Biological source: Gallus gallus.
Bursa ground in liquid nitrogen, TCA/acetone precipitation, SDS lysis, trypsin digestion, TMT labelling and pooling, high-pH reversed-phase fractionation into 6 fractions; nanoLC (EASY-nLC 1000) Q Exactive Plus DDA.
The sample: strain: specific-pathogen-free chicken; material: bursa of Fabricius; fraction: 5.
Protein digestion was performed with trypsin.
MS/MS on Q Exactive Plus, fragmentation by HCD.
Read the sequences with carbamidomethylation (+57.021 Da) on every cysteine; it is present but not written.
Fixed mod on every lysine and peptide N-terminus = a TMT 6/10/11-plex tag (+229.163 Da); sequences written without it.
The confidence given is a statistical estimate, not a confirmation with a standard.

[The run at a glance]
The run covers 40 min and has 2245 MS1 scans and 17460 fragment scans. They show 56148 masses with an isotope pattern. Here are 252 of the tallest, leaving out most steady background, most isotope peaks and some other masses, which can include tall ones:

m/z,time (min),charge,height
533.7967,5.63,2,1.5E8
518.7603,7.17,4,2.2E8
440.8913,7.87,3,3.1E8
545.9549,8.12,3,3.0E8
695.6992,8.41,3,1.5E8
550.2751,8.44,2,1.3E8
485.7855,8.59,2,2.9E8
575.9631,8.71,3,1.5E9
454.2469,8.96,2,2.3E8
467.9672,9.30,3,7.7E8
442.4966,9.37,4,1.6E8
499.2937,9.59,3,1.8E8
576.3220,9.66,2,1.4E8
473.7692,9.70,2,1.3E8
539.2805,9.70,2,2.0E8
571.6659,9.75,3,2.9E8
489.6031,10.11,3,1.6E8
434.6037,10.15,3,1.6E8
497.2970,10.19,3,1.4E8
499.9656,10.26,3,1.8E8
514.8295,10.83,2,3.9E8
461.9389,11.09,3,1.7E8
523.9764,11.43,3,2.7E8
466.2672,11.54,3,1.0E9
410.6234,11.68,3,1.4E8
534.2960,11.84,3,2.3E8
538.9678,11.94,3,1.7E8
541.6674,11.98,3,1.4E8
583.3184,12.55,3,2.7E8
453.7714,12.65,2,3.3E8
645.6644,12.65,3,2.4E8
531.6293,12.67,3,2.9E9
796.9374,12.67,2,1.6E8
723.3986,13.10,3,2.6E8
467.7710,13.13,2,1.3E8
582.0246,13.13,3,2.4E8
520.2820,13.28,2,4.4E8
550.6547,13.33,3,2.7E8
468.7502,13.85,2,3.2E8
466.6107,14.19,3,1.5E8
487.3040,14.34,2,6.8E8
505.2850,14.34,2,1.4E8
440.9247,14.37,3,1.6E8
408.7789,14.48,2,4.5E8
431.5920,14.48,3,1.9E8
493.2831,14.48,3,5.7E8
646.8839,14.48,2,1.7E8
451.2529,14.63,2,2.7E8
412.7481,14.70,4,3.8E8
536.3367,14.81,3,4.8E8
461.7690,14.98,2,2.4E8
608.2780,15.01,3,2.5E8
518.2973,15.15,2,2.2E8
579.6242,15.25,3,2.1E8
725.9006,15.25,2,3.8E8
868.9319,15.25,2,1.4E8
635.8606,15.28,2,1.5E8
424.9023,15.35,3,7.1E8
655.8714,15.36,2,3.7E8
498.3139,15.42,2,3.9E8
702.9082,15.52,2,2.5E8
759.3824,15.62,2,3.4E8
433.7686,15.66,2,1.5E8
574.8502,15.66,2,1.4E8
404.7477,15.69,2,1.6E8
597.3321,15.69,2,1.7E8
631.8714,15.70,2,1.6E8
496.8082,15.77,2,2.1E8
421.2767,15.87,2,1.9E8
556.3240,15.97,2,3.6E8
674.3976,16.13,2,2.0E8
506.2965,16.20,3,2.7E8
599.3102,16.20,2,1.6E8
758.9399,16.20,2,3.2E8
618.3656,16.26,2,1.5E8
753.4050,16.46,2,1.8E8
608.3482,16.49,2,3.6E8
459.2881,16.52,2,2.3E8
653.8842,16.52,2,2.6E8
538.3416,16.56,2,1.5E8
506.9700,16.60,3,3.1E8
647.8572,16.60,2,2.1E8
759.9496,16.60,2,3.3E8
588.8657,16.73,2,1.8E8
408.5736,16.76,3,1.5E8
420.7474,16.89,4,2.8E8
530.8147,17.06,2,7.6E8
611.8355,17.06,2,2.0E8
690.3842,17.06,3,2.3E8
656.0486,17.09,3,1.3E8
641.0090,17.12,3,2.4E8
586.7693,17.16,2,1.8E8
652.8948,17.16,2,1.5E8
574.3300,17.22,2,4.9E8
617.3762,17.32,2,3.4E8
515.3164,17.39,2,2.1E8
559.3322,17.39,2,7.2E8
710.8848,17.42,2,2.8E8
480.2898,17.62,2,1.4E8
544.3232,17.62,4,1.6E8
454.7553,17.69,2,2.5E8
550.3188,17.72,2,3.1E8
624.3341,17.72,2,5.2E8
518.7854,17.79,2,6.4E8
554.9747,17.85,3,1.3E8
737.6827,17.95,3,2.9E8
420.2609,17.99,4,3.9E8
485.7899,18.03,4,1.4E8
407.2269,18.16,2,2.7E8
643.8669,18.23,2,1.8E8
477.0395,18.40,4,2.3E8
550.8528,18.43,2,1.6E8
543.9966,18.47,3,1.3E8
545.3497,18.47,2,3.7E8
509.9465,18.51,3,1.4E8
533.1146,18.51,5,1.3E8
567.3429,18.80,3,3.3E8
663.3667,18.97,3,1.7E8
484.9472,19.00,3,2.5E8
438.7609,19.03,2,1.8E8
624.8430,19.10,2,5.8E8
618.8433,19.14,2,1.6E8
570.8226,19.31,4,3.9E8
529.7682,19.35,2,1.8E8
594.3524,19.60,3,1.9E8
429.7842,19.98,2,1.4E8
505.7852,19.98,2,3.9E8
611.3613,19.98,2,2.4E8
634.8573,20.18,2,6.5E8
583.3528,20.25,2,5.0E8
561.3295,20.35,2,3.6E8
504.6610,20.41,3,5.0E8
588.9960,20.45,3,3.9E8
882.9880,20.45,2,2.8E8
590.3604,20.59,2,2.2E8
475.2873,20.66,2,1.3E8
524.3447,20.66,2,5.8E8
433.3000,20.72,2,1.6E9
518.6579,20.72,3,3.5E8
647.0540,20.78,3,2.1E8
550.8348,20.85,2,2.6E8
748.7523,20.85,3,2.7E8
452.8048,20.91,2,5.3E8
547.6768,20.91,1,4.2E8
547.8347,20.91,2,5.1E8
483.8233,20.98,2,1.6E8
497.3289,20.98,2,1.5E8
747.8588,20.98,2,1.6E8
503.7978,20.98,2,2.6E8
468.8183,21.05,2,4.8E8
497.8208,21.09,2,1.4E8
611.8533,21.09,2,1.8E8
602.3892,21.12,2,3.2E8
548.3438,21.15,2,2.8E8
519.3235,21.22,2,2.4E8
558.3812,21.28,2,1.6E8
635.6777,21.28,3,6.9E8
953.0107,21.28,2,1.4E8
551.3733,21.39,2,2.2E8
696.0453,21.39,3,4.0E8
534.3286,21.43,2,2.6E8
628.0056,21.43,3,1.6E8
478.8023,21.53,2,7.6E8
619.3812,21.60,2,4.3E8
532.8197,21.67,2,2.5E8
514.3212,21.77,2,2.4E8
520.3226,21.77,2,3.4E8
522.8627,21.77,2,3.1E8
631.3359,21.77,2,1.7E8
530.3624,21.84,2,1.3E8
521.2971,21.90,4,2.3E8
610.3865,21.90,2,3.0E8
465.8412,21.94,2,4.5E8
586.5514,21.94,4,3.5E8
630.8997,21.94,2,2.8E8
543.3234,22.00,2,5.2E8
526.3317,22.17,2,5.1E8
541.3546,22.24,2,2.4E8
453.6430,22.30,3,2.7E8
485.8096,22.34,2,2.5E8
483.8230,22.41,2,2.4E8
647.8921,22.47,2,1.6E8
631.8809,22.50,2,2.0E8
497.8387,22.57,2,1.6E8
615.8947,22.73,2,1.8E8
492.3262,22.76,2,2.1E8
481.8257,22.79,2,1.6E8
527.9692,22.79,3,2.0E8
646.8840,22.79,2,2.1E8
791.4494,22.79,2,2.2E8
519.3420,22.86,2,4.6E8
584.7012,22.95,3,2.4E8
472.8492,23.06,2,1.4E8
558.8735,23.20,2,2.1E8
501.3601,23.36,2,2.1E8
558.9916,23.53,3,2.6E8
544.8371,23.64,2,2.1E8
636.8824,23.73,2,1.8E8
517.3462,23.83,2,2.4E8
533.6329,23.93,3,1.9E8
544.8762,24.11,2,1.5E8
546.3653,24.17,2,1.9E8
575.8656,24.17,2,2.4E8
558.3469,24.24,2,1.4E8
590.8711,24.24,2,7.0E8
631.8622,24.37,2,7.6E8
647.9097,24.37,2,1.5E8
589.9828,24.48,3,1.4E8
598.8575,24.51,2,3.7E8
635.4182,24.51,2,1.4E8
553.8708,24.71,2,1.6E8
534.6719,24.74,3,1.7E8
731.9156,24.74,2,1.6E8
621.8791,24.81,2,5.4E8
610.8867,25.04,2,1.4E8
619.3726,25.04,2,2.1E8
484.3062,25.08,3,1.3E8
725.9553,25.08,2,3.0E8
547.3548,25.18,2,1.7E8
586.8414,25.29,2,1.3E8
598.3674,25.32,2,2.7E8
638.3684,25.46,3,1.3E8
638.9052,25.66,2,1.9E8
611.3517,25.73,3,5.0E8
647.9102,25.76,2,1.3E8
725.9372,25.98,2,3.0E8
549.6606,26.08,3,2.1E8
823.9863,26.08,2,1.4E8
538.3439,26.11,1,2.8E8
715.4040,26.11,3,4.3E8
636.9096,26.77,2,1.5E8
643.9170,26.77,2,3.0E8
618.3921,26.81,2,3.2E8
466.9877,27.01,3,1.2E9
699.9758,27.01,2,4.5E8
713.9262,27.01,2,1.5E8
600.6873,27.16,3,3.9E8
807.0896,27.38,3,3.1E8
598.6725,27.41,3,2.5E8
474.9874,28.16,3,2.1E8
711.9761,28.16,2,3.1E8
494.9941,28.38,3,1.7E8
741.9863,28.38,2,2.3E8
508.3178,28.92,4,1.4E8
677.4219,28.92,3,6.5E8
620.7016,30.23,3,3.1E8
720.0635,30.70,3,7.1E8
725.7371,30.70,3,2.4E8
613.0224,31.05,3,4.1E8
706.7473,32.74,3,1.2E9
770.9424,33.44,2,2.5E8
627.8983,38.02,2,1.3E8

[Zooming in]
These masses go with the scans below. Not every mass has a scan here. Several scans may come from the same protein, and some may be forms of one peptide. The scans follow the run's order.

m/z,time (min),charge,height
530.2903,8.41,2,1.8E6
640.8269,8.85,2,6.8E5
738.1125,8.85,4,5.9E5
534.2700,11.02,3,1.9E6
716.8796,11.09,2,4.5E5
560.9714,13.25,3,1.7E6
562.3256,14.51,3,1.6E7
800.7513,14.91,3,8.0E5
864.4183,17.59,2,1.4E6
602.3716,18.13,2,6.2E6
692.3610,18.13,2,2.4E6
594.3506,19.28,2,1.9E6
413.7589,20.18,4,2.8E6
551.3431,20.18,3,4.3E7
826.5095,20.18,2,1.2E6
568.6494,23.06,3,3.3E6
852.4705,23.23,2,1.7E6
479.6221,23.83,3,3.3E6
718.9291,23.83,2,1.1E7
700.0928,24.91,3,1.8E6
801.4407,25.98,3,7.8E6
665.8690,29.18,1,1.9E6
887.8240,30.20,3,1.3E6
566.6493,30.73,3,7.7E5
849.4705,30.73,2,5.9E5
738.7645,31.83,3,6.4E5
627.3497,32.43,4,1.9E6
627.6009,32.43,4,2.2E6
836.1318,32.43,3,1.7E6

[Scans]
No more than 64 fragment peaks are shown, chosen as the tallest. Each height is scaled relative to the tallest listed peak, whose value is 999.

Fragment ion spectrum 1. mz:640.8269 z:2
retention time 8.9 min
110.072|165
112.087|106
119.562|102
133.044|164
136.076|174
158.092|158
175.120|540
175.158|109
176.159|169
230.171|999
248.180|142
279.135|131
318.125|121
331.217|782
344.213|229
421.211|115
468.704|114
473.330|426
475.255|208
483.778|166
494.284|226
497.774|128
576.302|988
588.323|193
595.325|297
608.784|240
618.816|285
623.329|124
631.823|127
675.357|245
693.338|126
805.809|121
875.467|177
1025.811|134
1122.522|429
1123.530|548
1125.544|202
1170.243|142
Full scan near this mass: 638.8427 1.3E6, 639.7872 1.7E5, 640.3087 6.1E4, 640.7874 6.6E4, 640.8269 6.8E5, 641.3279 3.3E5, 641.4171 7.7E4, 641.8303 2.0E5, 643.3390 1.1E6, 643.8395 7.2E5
Ions assigned: 175.12 -> y1 +R; 693.34 -> y6; 331.22 -> b1 +T; 588.32 -> b3 +QE; 675.36 -> b4 +S; 875.47 -> b6 +VT; 158.09 -> y1-NH3; 318.13 -> y2-NH3; 631.82 -> precursor-H2O^2; 112.09 -> imm. R-NH3; 133.04 -> imm. C(cam); 230.17 -> intact tag
Sequences that fit: {"TQESVTACR": "75%"}
Protein: Uncharacterized protein (RCJMB04_13d5, Q5ZK50), if the peptide is right

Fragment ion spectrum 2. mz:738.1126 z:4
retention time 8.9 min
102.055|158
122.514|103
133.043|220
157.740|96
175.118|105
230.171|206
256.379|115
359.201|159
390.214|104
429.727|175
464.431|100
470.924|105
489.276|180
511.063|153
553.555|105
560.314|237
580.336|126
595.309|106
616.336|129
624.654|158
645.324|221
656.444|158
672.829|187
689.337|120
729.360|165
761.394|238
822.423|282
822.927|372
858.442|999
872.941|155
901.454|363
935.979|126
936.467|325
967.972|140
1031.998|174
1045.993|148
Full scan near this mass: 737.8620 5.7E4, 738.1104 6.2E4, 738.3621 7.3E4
Ions assigned: 175.12 -> y1 +R; 390.21 -> y3 +NT; 489.28 -> y4 +V; 560.31 -> y5 +A; 761.39 -> y7 +SN; 858.44 -> y8 +P; 429.73 -> y8^2; 580.34 -> b3 +HVN; 359.20 -> b4^2 +H; 616.34 -> b8^2; 822.42 -> b12^2; 872.94 -> b13^2 +T; 901.45 -> b14^2 +G; 1045.99 -> b16^2 +CE; 102.06 -> imm. E; 133.04 -> imm. C(cam); 230.17 -> intact tag; 822.93 -> b12^2 M+1
Sequences that fit: {"HVNHTEQRPLSDTGCEPSNAVNTR via the M+1 peak": "99%"}
Protein: Family with sequence similarity 193 member A (FAM193A, A0A8V0Z339)

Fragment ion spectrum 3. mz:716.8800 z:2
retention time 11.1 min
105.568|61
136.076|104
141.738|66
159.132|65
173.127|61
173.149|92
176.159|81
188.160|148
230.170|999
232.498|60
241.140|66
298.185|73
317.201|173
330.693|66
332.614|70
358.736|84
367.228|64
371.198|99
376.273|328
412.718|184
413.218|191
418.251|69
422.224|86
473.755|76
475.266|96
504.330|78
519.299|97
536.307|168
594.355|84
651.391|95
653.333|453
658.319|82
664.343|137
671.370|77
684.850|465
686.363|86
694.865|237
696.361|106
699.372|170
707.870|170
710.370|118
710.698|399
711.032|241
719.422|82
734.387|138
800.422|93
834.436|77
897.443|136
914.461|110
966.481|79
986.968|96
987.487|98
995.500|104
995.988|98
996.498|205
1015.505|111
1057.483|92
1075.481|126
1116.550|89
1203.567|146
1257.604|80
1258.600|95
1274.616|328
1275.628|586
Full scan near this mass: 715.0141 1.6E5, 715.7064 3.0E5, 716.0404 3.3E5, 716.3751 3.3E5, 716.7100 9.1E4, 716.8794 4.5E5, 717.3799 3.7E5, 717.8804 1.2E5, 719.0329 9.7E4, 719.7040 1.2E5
Ions assigned: 376.27 -> y1 +K; 536.31 -> y2 +C; 699.37 -> y3 +Y; 800.42 -> y4 +T; 914.46 -> y5 +N; 1015.51 -> y6 +T; 1116.55 -> y7 +T; 317.20 -> b1 +S; 418.25 -> b2 +T; 519.30 -> b3 +T; 734.39 -> b5 +NT; 897.44 -> b6 +Y; 1057.48 -> b7 +C; 707.87 -> precursor-H2O^2; 136.08 -> imm. Y; 230.17 -> intact tag
Sequences that fit: {"STTNTYCK": "99%"}
Protein: Adhesion G-protein coupled receptor G6 (ADGRG6, F1P1B2)

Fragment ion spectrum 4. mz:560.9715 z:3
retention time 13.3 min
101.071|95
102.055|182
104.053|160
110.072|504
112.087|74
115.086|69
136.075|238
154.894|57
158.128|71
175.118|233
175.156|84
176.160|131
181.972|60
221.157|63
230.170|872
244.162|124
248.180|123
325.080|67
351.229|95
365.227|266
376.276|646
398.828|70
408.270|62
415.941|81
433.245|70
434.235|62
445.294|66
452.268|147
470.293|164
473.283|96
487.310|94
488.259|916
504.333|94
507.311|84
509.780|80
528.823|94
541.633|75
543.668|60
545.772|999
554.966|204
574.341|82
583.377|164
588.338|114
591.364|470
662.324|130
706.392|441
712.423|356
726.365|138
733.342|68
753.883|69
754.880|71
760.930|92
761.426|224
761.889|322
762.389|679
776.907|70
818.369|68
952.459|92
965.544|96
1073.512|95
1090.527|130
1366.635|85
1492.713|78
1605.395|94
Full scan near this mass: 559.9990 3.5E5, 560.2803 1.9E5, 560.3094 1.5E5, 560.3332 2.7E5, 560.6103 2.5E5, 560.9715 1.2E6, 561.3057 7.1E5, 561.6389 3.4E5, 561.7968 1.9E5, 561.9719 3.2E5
Ions assigned: 376.28 -> y1 +K; 504.33 -> y2 +Q; 591.36 -> y3 +S; 706.39 -> y4 +D; 952.46 -> y6 +MD; 244.16 -> b2^2 +TR; 365.23 -> b4^2 +IE; 488.26 -> b6^2 +MD; 1090.53 -> b7 +D; 545.77 -> b7^2; 574.34 -> y3-NH3; 470.29 -> b2-NH3; 583.38 -> b3-NH3; 712.42 -> b4-NH3; 1073.51 -> b7-NH3; 554.97 -> precursor-H2O^3; 101.07 -> imm. Q; 102.06 -> imm. E; 104.05 -> imm. M; 112.09 -> imm. R-NH3; 230.17 -> intact tag
Sequences that fit: {"TRIEMDDSQK": "99%"}
Protein: Uncharacterized protein (RCJMB04_13d5, Q5ZK50)

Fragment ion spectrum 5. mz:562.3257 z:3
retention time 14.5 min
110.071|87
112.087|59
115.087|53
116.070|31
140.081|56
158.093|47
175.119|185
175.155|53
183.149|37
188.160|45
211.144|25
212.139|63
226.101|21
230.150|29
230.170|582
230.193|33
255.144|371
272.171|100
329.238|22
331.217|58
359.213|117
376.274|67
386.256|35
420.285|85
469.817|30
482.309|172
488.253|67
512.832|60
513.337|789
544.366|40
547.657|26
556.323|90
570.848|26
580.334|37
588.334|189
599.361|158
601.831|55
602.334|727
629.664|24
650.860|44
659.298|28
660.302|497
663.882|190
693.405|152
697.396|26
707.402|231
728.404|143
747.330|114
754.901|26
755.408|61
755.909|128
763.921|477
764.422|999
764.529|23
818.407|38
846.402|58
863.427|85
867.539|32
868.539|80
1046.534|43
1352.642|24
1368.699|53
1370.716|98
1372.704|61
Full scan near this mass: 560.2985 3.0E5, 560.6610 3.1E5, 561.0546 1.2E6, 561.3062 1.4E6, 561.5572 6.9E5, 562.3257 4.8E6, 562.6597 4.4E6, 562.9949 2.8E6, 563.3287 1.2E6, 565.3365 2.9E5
Ions assigned: 175.12 -> y1 +R; 272.17 -> y2 +P; 482.31 -> y4 +PL; 420.29 -> y5^2 +K; 469.82 -> y6^2 +V; 513.34 -> y7^2 +S; 570.85 -> y8^2 +D; 599.36 -> y9^2 +G; 663.88 -> y10^2 +E; 359.21 -> b1 +E; 488.25 -> b2 +E; 660.30 -> b4 +GD; 747.33 -> b5 +S; 846.40 -> b6 +V; 602.33 -> b7^2 +K; 650.86 -> b8^2 +P; 707.40 -> b9^2 +L; 158.09 -> y1-NH3; 255.14 -> y2-NH3; 331.22 -> a1; 818.41 -> a6; 556.32 -> precursor-H2O^3; 183.15 -> internal-PL-CO; 211.14 -> internal-PL; 544.37 -> internal-SVK; 112.09 -> imm. R-NH3; 230.17 -> intact tag
Sequences that fit: {"EEGDSVKPLPR": "99%"}
Protein: Uncharacterized protein (RCJMB04_13d5, Q5ZK50)

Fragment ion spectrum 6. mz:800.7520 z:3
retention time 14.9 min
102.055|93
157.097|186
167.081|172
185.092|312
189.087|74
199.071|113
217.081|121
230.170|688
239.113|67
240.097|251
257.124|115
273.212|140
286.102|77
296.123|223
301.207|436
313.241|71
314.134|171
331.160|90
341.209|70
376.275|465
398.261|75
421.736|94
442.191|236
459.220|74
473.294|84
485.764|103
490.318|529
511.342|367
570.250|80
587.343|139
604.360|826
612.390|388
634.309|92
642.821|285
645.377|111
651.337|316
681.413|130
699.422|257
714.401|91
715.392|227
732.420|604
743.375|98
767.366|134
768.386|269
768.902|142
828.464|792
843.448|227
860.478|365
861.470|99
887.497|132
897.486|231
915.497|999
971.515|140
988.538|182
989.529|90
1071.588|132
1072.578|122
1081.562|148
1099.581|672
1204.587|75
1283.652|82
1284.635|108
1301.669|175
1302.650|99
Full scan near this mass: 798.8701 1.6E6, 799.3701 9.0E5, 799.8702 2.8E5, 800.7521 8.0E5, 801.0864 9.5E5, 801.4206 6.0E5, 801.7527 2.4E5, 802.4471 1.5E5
Ions assigned: 376.28 -> y1 +K; 490.32 -> y2 +N; 604.36 -> y3 +N; 732.42 -> y4 +Q; 860.48 -> y5 +Q; 988.54 -> y6 +Q; 1301.67 -> y9 +PSE; 651.34 -> y9^2; 743.38 -> y11^2 +PS; 301.21 -> b1 +A; 398.26 -> b2 +P; 511.34 -> b3 +I; 612.39 -> b4 +T; 699.42 -> b5 +S; 828.46 -> b6 +E; 915.50 -> b7 +S; 1099.58 -> b9 +PS; 473.29 -> y2-NH3; 715.39 -> y4-NH3; 843.45 -> y5-NH3; 971.52 -> y6-NH3; 1284.64 -> y9-NH3; 642.82 -> y9-NH3^2; 681.41 -> b5-H2O; 897.49 -> b7-H2O; 1081.56 -> b9-H2O; 273.21 -> a1; 887.50 -> a7; 1071.59 -> a9; 157.10 -> internal-SP-CO; 167.08 -> internal-SP-H2O; 185.09 -> internal-SP; 189.09 -> internal-TS; 199.07 -> internal-SE-H2O; 217.08 -> internal-SE; 257.12 -> internal-QQ; 296.12 -> internal-ESP-H2O; 314.13 -> internal-ESP; 442.19 -> internal-PSEQ; 570.25 -> internal-PSEQQ; 102.06 -> imm. E; 230.17 -> intact tag
Sequences that fit: {"APITSESPSPSEQQQNNK": "99%"}
Protein: Family with sequence similarity 193 member A (FAM193A, A0A8V0Z339)

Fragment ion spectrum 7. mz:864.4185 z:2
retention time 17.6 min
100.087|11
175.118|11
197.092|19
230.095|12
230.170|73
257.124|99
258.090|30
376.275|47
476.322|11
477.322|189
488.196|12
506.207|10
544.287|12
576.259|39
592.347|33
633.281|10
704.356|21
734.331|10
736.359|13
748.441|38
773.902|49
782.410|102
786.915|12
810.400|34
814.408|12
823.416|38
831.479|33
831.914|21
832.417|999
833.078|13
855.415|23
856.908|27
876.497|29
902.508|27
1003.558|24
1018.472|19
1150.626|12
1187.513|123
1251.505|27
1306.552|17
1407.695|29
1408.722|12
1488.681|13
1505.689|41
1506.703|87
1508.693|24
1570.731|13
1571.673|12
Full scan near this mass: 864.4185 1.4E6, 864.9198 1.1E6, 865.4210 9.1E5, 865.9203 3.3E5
Ions assigned: no assignments
Sequences that fit: unidentified

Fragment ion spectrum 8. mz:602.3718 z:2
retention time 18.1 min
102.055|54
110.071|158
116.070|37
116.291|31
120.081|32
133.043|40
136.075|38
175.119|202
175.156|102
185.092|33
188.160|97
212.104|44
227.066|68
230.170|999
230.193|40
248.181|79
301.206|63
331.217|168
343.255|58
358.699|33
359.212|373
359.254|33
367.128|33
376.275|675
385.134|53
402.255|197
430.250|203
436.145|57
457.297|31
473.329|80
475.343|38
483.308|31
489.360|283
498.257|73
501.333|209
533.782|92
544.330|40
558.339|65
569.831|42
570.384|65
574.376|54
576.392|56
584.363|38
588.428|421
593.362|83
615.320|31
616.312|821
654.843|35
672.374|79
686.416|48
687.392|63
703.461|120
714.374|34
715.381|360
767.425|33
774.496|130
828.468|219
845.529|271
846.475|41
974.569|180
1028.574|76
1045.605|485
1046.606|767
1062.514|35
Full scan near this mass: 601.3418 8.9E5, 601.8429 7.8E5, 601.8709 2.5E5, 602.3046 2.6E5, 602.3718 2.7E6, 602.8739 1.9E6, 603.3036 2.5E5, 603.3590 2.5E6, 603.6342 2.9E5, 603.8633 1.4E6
Ions assigned: 376.28 -> y1 +K; 489.36 -> y2 +L; 588.43 -> y3 +V; 703.46 -> y4 +D; 774.50 -> y5 +A; 845.53 -> y6 +A; 359.21 -> b1 +E; 430.25 -> b2 +A; 616.31 -> b4 +AD; 715.38 -> b5 +V; 828.47 -> b6 +L; 359.25 -> y1-NH3; 331.22 -> a1; 402.26 -> a2; 687.39 -> a5; 593.36 -> precursor-H2O^2; 102.06 -> imm. E; 230.17 -> intact tag
Sequences that fit: {"EAADVLK": "99%"}
Protein: Exocyst complex component Sec3 PIP2-binding N-terminal domain-containing protein (LOC422308, A0A8V0YGK5)

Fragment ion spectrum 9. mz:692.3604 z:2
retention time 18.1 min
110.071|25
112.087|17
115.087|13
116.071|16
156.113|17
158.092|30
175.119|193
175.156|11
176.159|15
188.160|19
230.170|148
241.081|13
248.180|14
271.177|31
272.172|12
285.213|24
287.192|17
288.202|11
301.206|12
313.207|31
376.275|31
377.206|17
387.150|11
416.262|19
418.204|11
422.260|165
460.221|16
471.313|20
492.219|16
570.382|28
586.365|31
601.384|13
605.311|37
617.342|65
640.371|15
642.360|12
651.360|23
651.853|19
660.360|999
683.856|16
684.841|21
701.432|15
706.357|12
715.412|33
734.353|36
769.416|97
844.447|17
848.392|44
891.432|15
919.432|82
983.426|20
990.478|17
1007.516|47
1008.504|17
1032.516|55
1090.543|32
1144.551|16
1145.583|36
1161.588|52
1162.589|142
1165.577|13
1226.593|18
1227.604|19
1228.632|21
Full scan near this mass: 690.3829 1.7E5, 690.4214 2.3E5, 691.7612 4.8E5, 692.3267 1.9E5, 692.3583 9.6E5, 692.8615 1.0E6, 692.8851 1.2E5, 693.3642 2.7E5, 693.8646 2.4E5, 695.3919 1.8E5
Ions assigned: 175.12 -> y1 +R; 288.20 -> y2 +L; 586.37 -> y5 +NAL; 715.41 -> y6 +E; 844.45 -> y7 +E; 1007.52 -> y8 +Y; 377.21 -> b1 +M[+15.9949]; 983.43 -> b6; 158.09 -> y1-NH3; 271.18 -> y2-NH3; 990.48 -> y8-NH3; 605.31 -> b3-CH4SO; 734.35 -> b4-CH4SO; 848.39 -> b5-CH4SO; 919.43 -> b6-CH4SO; 1032.52 -> b7-CH4SO; 660.36 -> precursor-CH4SO^2; 683.86 -> precursor-NH3^2; 112.09 -> imm. R-NH3; 230.17 -> intact tag
Sequences that fit: {"M[+15.9949]YEENALLR": "90%"}
Protein: DENN domain containing 5B (DENND5B, A0A3Q2UHC2)

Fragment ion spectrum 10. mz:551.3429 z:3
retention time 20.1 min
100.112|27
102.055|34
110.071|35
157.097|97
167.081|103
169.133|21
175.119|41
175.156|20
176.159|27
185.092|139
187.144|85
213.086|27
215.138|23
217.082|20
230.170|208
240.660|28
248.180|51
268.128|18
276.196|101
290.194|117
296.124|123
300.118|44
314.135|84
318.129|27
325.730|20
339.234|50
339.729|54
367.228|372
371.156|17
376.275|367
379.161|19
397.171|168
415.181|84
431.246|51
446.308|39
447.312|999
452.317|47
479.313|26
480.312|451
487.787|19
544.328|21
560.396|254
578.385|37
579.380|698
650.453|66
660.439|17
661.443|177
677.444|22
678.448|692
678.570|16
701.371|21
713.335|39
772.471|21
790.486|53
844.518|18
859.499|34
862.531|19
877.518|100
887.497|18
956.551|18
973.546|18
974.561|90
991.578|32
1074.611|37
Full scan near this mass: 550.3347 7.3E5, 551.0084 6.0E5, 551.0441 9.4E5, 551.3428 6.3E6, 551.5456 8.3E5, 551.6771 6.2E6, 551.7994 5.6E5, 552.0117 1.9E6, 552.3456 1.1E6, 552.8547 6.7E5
Ions assigned: 376.28 -> y1 +K; 447.31 -> y2 +A; 560.40 -> y3 +I; 661.44 -> y4 +T; 790.49 -> y5 +E; 877.52 -> y6 +S; 974.56 -> y7 +P; 487.79 -> y7^2; 367.23 -> b1 +H; 480.31 -> b2 +I; 240.66 -> b2^2; 579.38 -> b3 +V; 290.19 -> b3^2; 678.45 -> b4 +V; 339.73 -> b4^2; 862.53 -> b6 +PS; 991.58 -> b7 +E; 772.47 -> y5-H2O; 859.50 -> y6-H2O; 956.55 -> y7-H2O; 660.44 -> b4-H2O; 844.52 -> b6-H2O; 1074.61 -> b8-H2O; 339.23 -> a1; 452.32 -> a2; 650.45 -> a4; 157.10 -> internal-PS-CO; 167.08 -> internal-PS-H2O; 185.09 -> internal-PS; 187.14 -> internal-TI-CO; 215.14 -> internal-TI; 217.08 -> internal-SE; 296.12 -> internal-PSE-H2O; 300.12 -> internal-SET-H2O; 314.14 -> internal-PSE; 318.13 -> internal-SET; 415.18 -> internal-PSET; 102.06 -> imm. E; 110.07 -> imm. H; 230.17 -> intact tag
Sequences that fit: {"HIVVPSETIAK": "99%"}
Protein: Beta-galactosidase (GLB1, A0A8V0Z0Z6)

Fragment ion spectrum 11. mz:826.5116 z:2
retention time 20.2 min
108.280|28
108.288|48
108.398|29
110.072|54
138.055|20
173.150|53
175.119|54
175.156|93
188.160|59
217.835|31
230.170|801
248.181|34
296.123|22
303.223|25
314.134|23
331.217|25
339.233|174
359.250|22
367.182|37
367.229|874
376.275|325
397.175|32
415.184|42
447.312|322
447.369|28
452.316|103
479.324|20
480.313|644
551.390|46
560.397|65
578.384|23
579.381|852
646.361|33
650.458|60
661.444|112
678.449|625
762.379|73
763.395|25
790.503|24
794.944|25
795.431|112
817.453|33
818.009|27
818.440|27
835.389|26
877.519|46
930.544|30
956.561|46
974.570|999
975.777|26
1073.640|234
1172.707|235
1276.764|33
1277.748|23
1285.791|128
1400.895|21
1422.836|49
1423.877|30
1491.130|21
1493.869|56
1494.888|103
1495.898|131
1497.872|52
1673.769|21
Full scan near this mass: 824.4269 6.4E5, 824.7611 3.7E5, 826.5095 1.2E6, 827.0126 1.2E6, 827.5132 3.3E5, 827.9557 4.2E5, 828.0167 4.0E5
The same neutral mass as scan 10, in a different charge state and at about the same time. Recurring here: scan 10's b3, b4, y1, y2, y3, y4, y6 and y7.
Ions assigned: 376.28 -> y1 +K; 447.31 -> y2 +A; 560.40 -> y3 +I; 661.44 -> y4 +T; 877.52 -> y6 +SE; 974.57 -> y7 +P; 1073.64 -> y8 +V; 1172.71 -> y9 +V; 1285.79 -> y10 +I; 367.23 -> b1 +H; 480.31 -> b2 +I; 579.38 -> b3 +V; 678.45 -> b4 +V; 359.25 -> y1-NH3; 956.56 -> y7-H2O; 339.23 -> a1; 452.32 -> a2; 551.39 -> a3; 650.46 -> a4; 296.12 -> internal-PSE-H2O; 314.13 -> internal-PSE; 415.18 -> internal-PSET; 110.07 -> imm. H; 230.17 -> intact tag
Sequences that fit: {"HIVVPSETIAK": "99%"}
Protein: Beta-galactosidase (GLB1, A0A8V0Z0Z6)

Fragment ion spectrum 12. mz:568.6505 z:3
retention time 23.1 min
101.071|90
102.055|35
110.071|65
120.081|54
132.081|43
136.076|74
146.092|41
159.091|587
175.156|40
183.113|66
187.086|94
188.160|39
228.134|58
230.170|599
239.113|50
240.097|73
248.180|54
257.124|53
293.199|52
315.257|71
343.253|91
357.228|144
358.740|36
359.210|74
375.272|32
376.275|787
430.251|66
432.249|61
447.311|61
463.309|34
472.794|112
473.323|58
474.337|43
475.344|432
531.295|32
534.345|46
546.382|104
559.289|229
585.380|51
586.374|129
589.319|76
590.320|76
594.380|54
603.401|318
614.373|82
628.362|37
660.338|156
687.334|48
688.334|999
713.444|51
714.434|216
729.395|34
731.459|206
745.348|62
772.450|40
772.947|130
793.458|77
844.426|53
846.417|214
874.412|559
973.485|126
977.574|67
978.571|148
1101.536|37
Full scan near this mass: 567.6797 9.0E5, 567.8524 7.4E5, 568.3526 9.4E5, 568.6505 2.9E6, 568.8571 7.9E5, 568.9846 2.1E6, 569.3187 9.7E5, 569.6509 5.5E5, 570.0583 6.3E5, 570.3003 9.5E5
Ions assigned: 376.28 -> y1 +K; 475.34 -> y2 +V; 603.40 -> y3 +Q; 731.46 -> y4 +Q; 359.21 -> b1 +E; 430.25 -> b2 +A; 559.29 -> b3 +E; 688.33 -> b4 +E; 874.41 -> b5 +W; 973.49 -> b6 +V; 1101.54 -> b7 +Q; 586.37 -> y3-NH3; 713.44 -> y4-H2O; 714.43 -> y4-NH3; 531.30 -> a3; 660.34 -> a4; 846.42 -> a5; 228.13 -> internal-VQ; 257.12 -> internal-QQ; 101.07 -> imm. Q; 102.06 -> imm. E; 159.09 -> imm. W; 230.17 -> intact tag
Sequences that fit: {"EAEEWVQQVK": "99%"}
Protein: Src kinase-associated phosphoprotein 2 (SKAP2, A0A8V0XDG9)

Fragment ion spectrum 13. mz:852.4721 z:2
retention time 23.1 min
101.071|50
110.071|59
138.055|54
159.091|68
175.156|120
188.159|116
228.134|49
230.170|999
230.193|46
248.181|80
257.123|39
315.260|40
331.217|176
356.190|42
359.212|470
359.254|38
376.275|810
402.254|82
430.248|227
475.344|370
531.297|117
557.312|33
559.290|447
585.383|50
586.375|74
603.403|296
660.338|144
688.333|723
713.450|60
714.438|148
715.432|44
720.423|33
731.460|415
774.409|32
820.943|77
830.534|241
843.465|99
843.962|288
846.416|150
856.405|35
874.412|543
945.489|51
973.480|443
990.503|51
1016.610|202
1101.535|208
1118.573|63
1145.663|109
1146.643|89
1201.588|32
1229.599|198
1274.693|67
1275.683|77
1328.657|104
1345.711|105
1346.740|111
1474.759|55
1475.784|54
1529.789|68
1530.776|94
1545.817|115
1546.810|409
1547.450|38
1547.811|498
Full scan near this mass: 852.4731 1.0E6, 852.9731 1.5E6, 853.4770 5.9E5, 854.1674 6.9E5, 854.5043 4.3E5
Same neutral mass as scan 12, at another charge and at about the same time. Shared peaks include scan 12's b4, b5, b6, b7, y1, y2, y3 and y4.
Ions assigned: 376.28 -> y1 +K; 475.34 -> y2 +V; 603.40 -> y3 +Q; 731.46 -> y4 +Q; 830.53 -> y5 +V; 1016.61 -> y6 +W; 1274.69 -> y8 +EE; 359.21 -> b1 +E; 430.25 -> b2 +A; 559.29 -> b3 +E; 688.33 -> b4 +E; 874.41 -> b5 +W; 973.48 -> b6 +V; 1101.54 -> b7 +Q; 1229.60 -> b8 +Q; 1328.66 -> b9 +V; 586.38 -> y3-NH3; 713.45 -> y4-H2O; 714.44 -> y4-NH3; 856.41 -> b5-H2O; 331.22 -> a1; 402.25 -> a2; 531.30 -> a3; 660.34 -> a4; 846.42 -> a5; 945.49 -> a6; 843.47 -> precursor-H2O^2; 843.96 -> precursor-NH3^2; 228.13 -> internal-VQ; 257.12 -> internal-QQ; 356.19 -> internal-VQQ; 101.07 -> imm. Q; 159.09 -> imm. W; 230.17 -> intact tag
Sequences that fit: {"EAEEWVQQVK": "99%"}
Protein: Src kinase-associated phosphoprotein 2 (SKAP2, A0A8V0XDG9)

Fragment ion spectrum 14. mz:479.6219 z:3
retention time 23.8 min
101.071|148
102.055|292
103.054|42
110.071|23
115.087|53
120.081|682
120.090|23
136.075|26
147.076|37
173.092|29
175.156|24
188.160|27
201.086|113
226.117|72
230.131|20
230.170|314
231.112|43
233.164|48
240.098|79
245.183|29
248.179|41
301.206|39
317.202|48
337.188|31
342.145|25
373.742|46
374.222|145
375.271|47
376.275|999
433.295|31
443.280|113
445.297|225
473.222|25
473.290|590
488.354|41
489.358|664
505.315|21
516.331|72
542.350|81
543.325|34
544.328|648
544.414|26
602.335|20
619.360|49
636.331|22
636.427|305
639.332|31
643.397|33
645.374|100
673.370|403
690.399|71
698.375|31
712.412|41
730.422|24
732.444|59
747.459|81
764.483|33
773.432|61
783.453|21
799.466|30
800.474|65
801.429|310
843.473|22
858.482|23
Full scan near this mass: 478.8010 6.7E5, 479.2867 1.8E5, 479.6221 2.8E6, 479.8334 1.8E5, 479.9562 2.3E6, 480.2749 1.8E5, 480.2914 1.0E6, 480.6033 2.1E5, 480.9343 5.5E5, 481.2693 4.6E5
Ions assigned: 376.28 -> y1 +K; 489.36 -> y2 +L; 245.18 -> y2^2; 636.43 -> y3 +F; 764.48 -> y4 +Q; 317.20 -> b1 +S; 374.22 -> b2 +G; 473.29 -> b3 +V; 544.33 -> b4 +A; 673.37 -> b5 +E; 801.43 -> b6 +Q; 747.46 -> y4-NH3; 445.30 -> a3; 516.33 -> a4; 645.37 -> a5; 773.43 -> a6; 173.09 -> internal-AE-CO; 201.09 -> internal-AE; 101.07 -> imm. Q; 102.06 -> imm. E; 120.08 -> imm. F; 230.17 -> intact tag
Sequences that fit: {"SGVAEQFLK": "99%"}
Protein: sphinganine-1-phosphate aldolase (SGPL1, A0A8V0ZCP9)

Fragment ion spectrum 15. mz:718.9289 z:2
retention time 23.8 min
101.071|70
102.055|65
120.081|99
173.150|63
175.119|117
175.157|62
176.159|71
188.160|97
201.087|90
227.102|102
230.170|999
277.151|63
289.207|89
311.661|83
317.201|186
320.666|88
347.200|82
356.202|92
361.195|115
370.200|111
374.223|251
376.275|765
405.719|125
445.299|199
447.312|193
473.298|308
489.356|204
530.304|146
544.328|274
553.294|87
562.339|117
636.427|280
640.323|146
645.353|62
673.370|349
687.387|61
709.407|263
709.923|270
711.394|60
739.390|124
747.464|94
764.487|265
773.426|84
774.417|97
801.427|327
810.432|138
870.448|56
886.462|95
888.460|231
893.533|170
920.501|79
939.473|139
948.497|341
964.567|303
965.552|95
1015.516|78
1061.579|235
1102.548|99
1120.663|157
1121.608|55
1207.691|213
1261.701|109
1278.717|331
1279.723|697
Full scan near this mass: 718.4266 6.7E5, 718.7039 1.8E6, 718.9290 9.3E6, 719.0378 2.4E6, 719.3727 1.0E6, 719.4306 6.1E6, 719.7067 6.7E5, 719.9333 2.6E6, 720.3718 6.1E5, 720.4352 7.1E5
The same neutral mass as scan 14, at another charge and at about the same time. The peaks in common include scan 14's b3, b4, b5, b6, y1, y2, y3 and y4.
Ions assigned: 376.28 -> y1 +K; 489.36 -> y2 +L; 636.43 -> y3 +F; 764.49 -> y4 +Q; 893.53 -> y5 +E; 964.57 -> y6 +A; 1120.66 -> y8 +GV; 317.20 -> b1 +S; 374.22 -> b2 +G; 473.30 -> b3 +V; 544.33 -> b4 +A; 673.37 -> b5 +E; 801.43 -> b6 +Q; 948.50 -> b7 +F; 1061.58 -> b8 +L; 747.46 -> y4-NH3; 289.21 -> a1; 445.30 -> a3; 920.50 -> a7; 709.92 -> precursor-H2O^2; 201.09 -> internal-AE; 101.07 -> imm. Q; 102.06 -> imm. E; 120.08 -> imm. F; 230.17 -> intact tag
Sequences that fit: {"SGVAEQFLK": "99%"}
Protein: sphinganine-1-phosphate aldolase (SGPL1, A0A8V0ZCP9)

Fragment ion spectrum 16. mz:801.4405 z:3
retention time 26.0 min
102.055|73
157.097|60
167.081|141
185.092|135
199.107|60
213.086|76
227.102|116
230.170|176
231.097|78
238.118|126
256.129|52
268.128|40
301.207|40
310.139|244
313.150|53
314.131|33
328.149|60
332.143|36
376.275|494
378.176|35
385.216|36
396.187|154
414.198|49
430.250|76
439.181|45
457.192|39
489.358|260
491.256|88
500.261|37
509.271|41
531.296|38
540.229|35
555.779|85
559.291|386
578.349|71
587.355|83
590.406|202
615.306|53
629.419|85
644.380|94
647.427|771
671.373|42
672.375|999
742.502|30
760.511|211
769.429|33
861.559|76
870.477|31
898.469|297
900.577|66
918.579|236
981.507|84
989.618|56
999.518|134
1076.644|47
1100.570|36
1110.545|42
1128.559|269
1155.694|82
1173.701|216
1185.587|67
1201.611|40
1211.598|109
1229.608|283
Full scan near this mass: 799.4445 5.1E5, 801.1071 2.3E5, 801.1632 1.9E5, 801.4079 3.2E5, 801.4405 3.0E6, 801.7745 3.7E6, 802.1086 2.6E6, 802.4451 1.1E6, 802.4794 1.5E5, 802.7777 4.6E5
Ions assigned: 376.28 -> y1 +K; 489.36 -> y2 +L; 590.41 -> y3 +T; 647.43 -> y4 +G; 760.51 -> y5 +L; 861.56 -> y6 +T; 918.58 -> y7 +G; 989.62 -> y8 +A; 1076.64 -> y9 +S; 1173.70 -> y10 +P; 587.36 -> y10^2; 301.21 -> b1 +A; 430.25 -> b2 +E; 559.29 -> b3 +E; 672.38 -> b4 +L; 769.43 -> b5 +P; 898.47 -> b6 +E; 999.52 -> b7 +T; 1128.56 -> b8 +E; 1229.61 -> b9 +T; 629.42 -> y4-H2O; 742.50 -> y5-H2O; 900.58 -> y7-H2O; 1155.69 -> y10-H2O; 578.35 -> y10-H2O^2; 981.51 -> b7-H2O; 1110.55 -> b8-H2O; 1211.60 -> b9-H2O; 531.30 -> a3; 644.38 -> a4; 870.48 -> a6; 1100.57 -> a8; 1201.61 -> a9; 157.10 -> internal-PS-CO; 167.08 -> internal-PS-H2O; 185.09 -> internal-PS; 199.11 -> internal-TP; 213.09 -> internal-ET-H2O; 227.10 -> internal-PE; 231.10 -> internal-ET; 238.12 -> internal-PSA-H2O; 256.13 -> internal-PSA; 310.14 -> internal-PET-H2O; 313.15 -> internal-PSAG; 314.13 -> internal-TET-H2O; 328.15 -> internal-PET; 332.14 -> internal-TET; 414.20 -> internal-PSAGT; 457.19 -> internal-PETE; 102.06 -> imm. E; 230.17 -> intact tag
Sequences that fit: {"AEELPETETPSAGTLGTLK": "99%"}
Protein: MAP7 domain containing 1 (MAP7D1, A0A8V0YPU7)

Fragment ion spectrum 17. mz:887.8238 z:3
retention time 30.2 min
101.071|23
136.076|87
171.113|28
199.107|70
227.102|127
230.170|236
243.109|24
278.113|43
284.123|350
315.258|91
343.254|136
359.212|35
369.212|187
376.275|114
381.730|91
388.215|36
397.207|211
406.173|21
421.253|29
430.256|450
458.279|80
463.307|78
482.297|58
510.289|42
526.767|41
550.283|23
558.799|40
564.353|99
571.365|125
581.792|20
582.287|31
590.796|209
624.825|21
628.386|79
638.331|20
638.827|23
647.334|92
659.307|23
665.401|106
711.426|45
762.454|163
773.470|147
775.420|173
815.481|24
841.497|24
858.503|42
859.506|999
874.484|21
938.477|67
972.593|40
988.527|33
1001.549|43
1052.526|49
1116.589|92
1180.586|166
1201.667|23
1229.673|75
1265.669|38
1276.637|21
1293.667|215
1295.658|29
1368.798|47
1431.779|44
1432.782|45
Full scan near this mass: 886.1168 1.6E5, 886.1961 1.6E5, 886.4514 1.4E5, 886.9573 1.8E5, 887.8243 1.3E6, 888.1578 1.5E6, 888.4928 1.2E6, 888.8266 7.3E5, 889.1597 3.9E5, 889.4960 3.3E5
Ions assigned: 376.28 -> y1 +K; 463.31 -> y2 +S; 564.35 -> y3 +T; 665.40 -> y4 +T; 762.45 -> y5 +P; 381.73 -> y5^2; 859.51 -> y6 +P; 430.26 -> y6^2; 972.59 -> y7 +I; 1368.80 -> y11; 359.21 -> b1 +E; 458.28 -> b2 +V; 571.37 -> b3 +I; 628.39 -> b4 +G; 775.42 -> b5 +M[+15.9949]; 938.48 -> b6 +Y; 1052.53 -> b7 +N; 1180.59 -> b8 +Q; 1293.67 -> b9 +L; 841.50 -> y6-H2O; 421.25 -> y6-H2O^2; 711.43 -> b5-CH4SO; 874.48 -> b6-CH4SO; 988.53 -> b7-CH4SO; 1116.59 -> b8-CH4SO; 1229.67 -> b9-CH4SO; 1276.64 -> b9-NH3; 1265.67 -> a9; 171.11 -> internal-IG; 199.11 -> internal-PT; 227.10 -> internal-PE; 243.11 -> internal-NQ; 278.11 -> internal-YN; 284.12 -> internal-PEG; 397.21 -> internal-LPEG; 406.17 -> internal-YNQ; 510.29 -> internal-PEGLI; 101.07 -> imm. Q; 136.08 -> imm. Y; 230.17 -> intact tag
Sequences that fit: {"EVIGM[+15.9949]YNQLPEGLIPPTTSK": "99%"}
Protein: Beta-galactosidase (GLB1, A0A8V0Z0Z6)

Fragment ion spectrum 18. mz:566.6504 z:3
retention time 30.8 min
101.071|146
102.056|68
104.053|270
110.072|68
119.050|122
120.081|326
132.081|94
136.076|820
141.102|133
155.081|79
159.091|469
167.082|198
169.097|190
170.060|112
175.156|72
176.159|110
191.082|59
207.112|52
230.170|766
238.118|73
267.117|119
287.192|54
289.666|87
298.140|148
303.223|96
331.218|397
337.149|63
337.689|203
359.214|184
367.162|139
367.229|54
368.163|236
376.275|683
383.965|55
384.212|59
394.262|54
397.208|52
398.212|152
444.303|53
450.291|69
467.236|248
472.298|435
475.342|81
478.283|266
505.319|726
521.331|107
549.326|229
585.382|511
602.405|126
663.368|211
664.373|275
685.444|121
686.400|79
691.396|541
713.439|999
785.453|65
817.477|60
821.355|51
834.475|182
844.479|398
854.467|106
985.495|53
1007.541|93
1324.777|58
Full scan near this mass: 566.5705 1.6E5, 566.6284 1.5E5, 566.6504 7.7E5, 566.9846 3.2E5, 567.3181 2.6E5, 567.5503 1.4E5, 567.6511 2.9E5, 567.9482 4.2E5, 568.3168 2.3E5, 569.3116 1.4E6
Ions assigned: 376.28 -> y1 +K; 505.32 -> y2 +E; 691.40 -> y3 +W; 854.47 -> y4 +Y; 985.50 -> y5 +M; 359.21 -> b1 +E; 472.30 -> b2 +I; 585.38 -> b3 +L; 713.44 -> b4 +Q; 844.48 -> b5 +M; 1007.54 -> b6 +Y; 337.69 -> y3-NH3^2; 331.22 -> a1; 444.30 -> a2; 685.44 -> a4; 101.07 -> imm. Q; 102.06 -> imm. E; 104.05 -> imm. M; 136.08 -> imm. Y; 159.09 -> imm. W; 230.17 -> intact tag
Sequences that fit: {"EILQMYWEK": "99%"}
Protein: sphinganine-1-phosphate aldolase (SGPL1, A0A8V0ZCP9)

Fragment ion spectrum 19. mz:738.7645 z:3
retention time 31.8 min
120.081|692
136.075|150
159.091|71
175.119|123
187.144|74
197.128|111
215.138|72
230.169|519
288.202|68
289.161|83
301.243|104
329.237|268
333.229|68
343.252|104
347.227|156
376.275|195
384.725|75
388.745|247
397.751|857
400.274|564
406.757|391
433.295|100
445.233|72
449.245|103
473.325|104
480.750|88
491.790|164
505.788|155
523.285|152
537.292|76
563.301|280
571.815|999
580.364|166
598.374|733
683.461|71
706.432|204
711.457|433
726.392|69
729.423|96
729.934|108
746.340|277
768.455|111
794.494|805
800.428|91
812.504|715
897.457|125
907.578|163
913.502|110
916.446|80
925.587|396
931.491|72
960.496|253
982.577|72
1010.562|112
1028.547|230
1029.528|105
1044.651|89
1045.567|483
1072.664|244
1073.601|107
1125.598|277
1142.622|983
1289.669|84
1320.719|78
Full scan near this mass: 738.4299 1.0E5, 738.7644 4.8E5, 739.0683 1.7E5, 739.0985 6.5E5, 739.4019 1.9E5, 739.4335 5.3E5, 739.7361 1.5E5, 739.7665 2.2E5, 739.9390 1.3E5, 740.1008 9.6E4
Ions assigned: no assignments
Sequences that fit: not identified

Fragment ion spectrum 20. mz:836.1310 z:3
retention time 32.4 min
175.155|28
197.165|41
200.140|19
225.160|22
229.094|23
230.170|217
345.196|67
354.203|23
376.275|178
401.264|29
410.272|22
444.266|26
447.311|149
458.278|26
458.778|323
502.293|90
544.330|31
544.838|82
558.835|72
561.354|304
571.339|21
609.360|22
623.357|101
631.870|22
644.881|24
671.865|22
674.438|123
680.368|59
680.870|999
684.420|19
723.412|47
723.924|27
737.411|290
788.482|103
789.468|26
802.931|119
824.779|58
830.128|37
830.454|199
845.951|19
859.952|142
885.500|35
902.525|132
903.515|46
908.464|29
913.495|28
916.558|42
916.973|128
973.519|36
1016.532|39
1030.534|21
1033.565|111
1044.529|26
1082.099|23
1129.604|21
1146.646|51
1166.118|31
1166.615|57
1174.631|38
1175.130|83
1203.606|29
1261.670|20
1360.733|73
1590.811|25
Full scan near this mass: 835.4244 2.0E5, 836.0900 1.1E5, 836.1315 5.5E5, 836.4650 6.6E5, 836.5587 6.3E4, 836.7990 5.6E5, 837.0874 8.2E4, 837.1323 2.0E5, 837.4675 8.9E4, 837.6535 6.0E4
Ions assigned: 376.28 -> y1 +K; 447.31 -> y2 +A; 561.35 -> y3 +N; 674.44 -> y4 +L; 788.48 -> y5 +N; 902.53 -> y6 +N; 1033.57 -> y7 +M; 1146.65 -> y8 +I; 1261.67 -> y9 +D; 345.20 -> b1 +D; 444.27 -> b2 +V; 401.26 -> b3^2 +K; 458.78 -> b4^2 +D; 502.29 -> b5^2 +S; 558.84 -> b6^2 +I; 623.36 -> b7^2 +E; 1360.73 -> b8 +D; 680.87 -> b8^2; 737.41 -> b9^2 +I; 802.93 -> b10^2 +M; 859.95 -> b11^2 +N; 916.97 -> b12^2 +N; 973.52 -> b13^2 +L; 1030.53 -> b14^2 +N; 544.33 -> y3-NH3; 885.50 -> y6-NH3; 1016.53 -> y7-NH3; 671.87 -> b8-H2O^2; 908.46 -> b12-NH3^2; 830.13 -> precursor-H2O^3; 830.45 -> precursor-NH3^3; 229.09 -> internal-NN; 230.17 -> intact tag
Sequences that fit: {"DVKDSIEDIMNNLNAK": "99%"}
Protein: sphinganine-1-phosphate aldolase (SGPL1, A0A8V0ZCP9)

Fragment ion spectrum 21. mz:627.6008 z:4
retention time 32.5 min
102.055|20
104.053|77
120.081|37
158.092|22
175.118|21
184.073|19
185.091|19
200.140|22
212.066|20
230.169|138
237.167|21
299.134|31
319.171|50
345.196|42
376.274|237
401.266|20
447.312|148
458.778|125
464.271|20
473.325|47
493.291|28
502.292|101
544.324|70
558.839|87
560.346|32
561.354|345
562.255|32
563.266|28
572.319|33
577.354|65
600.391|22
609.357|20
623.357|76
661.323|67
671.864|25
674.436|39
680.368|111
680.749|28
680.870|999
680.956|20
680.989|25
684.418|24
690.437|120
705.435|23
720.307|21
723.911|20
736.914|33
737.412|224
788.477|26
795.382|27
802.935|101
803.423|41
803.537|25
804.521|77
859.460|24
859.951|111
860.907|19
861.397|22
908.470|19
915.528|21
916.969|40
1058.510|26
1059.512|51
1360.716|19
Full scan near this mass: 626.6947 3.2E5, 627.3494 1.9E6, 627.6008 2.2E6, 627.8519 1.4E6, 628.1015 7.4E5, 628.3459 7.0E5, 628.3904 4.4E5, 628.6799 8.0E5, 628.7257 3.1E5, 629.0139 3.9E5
Ions assigned: 376.27 -> y1 +K; 447.31 -> y2 +A; 561.35 -> y3 +N; 674.44 -> y4 +L; 788.48 -> y5 +N; 345.20 -> b1 +D; 401.27 -> b3^2 +VK; 458.78 -> b4^2 +D; 502.29 -> b5^2 +S; 558.84 -> b6^2 +I; 623.36 -> b7^2 +E; 1360.72 -> b8 +D; 680.87 -> b8^2; 737.41 -> b9^2 +I; 802.94 -> b10^2 +M; 859.95 -> b11^2 +N; 916.97 -> b12^2 +N; 544.32 -> y3-NH3; 493.29 -> b5-H2O^2; 671.86 -> b8-H2O^2; 908.47 -> b12-NH3^2; 102.06 -> imm. E; 104.05 -> imm. M; 230.17 -> intact tag
Sequences that fit: {"DVKDSIEDIMNNLNAK via the M+1 peak": "99%"}
Protein: sphinganine-1-phosphate aldolase (SGPL1, A0A8V0ZCP9)

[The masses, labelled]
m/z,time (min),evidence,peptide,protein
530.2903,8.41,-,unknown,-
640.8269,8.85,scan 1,TQESVTACR (uncertain),"Uncharacterized protein (Q5ZK50), if the peptide is right"
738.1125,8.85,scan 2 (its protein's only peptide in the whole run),HVNHTEQRPLSDTGCEPSNAVNTR via the M+1 peak,FAM193A (rests on one peptide)
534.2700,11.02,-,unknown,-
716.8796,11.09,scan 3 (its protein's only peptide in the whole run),STTNTYCK,ADGRG6 (rests on one peptide)
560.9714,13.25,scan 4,TRIEMDDSQK,Uncharacterized protein (Q5ZK50)
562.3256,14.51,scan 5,EEGDSVKPLPR,Uncharacterized protein (Q5ZK50)
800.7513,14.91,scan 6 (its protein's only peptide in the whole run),APITSESPSPSEQQQNNK,FAM193A (rests on one peptide)
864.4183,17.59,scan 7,unknown,-
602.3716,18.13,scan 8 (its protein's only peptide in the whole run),EAADVLK,Exocyst complex component Sec3 PIP2-binding N-terminal domain-containing protein (A0A8V0YGK5) (rests on one peptide)
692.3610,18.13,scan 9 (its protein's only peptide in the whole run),M[+15.9949]YEENALLR,DENND5B (rests on one peptide)
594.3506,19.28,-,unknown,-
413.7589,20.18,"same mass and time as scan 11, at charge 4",HIVVPSETIAK,GLB1
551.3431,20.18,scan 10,HIVVPSETIAK,GLB1
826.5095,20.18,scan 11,HIVVPSETIAK,GLB1
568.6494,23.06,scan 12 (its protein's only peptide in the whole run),EAEEWVQQVK,SKAP2 (rests on one peptide)
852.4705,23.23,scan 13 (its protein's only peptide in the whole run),EAEEWVQQVK,SKAP2 (rests on one peptide)
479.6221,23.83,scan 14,SGVAEQFLK,SGPL1
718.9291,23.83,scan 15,SGVAEQFLK,SGPL1
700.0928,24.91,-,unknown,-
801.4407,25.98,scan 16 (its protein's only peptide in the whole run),AEELPETETPSAGTLGTLK,MAP7D1 (rests on one peptide)
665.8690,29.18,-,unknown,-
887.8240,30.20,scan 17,EVIGM[+15.9949]YNQLPEGLIPPTTSK,GLB1
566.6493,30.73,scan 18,EILQMYWEK,SGPL1
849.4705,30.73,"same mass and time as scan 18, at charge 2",EILQMYWEK,SGPL1
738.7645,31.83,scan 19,unknown,-
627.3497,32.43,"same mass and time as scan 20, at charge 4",DVKDSIEDIMNNLNAK,SGPL1
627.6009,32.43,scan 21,DVKDSIEDIMNNLNAK via the M+1 peak,SGPL1
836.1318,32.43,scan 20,DVKDSIEDIMNNLNAK,SGPL1

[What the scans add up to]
- Scans 2 and 6: 2 peptides of Family with sequence similarity 193 member A (FAM193A, A0A8V0Z339). These scans cover residues 1223-1246 and 1353-1370 of its 1456 residues.
- Scans 4 and 5: 2 peptides of Uncharacterized protein (RCJMB04_13d5, Q5ZK50). These scans cover residues 103-113 and 156-165 of its 838 residues. Scan 1 may belong here too.
- Scans 10, 11 and 17: 2 peptides of Beta-galactosidase (GLB1, A0A8V0Z0Z6). These scans cover residues 274-284 and 345-364 of its 650 residues.
- Scans 14, 15, 18, 20 and 21: 3 peptides of sphinganine-1-phosphate aldolase (SGPL1, A0A8V0ZCP9). These scans cover residues 44-52 and 522-546 of its 596 residues.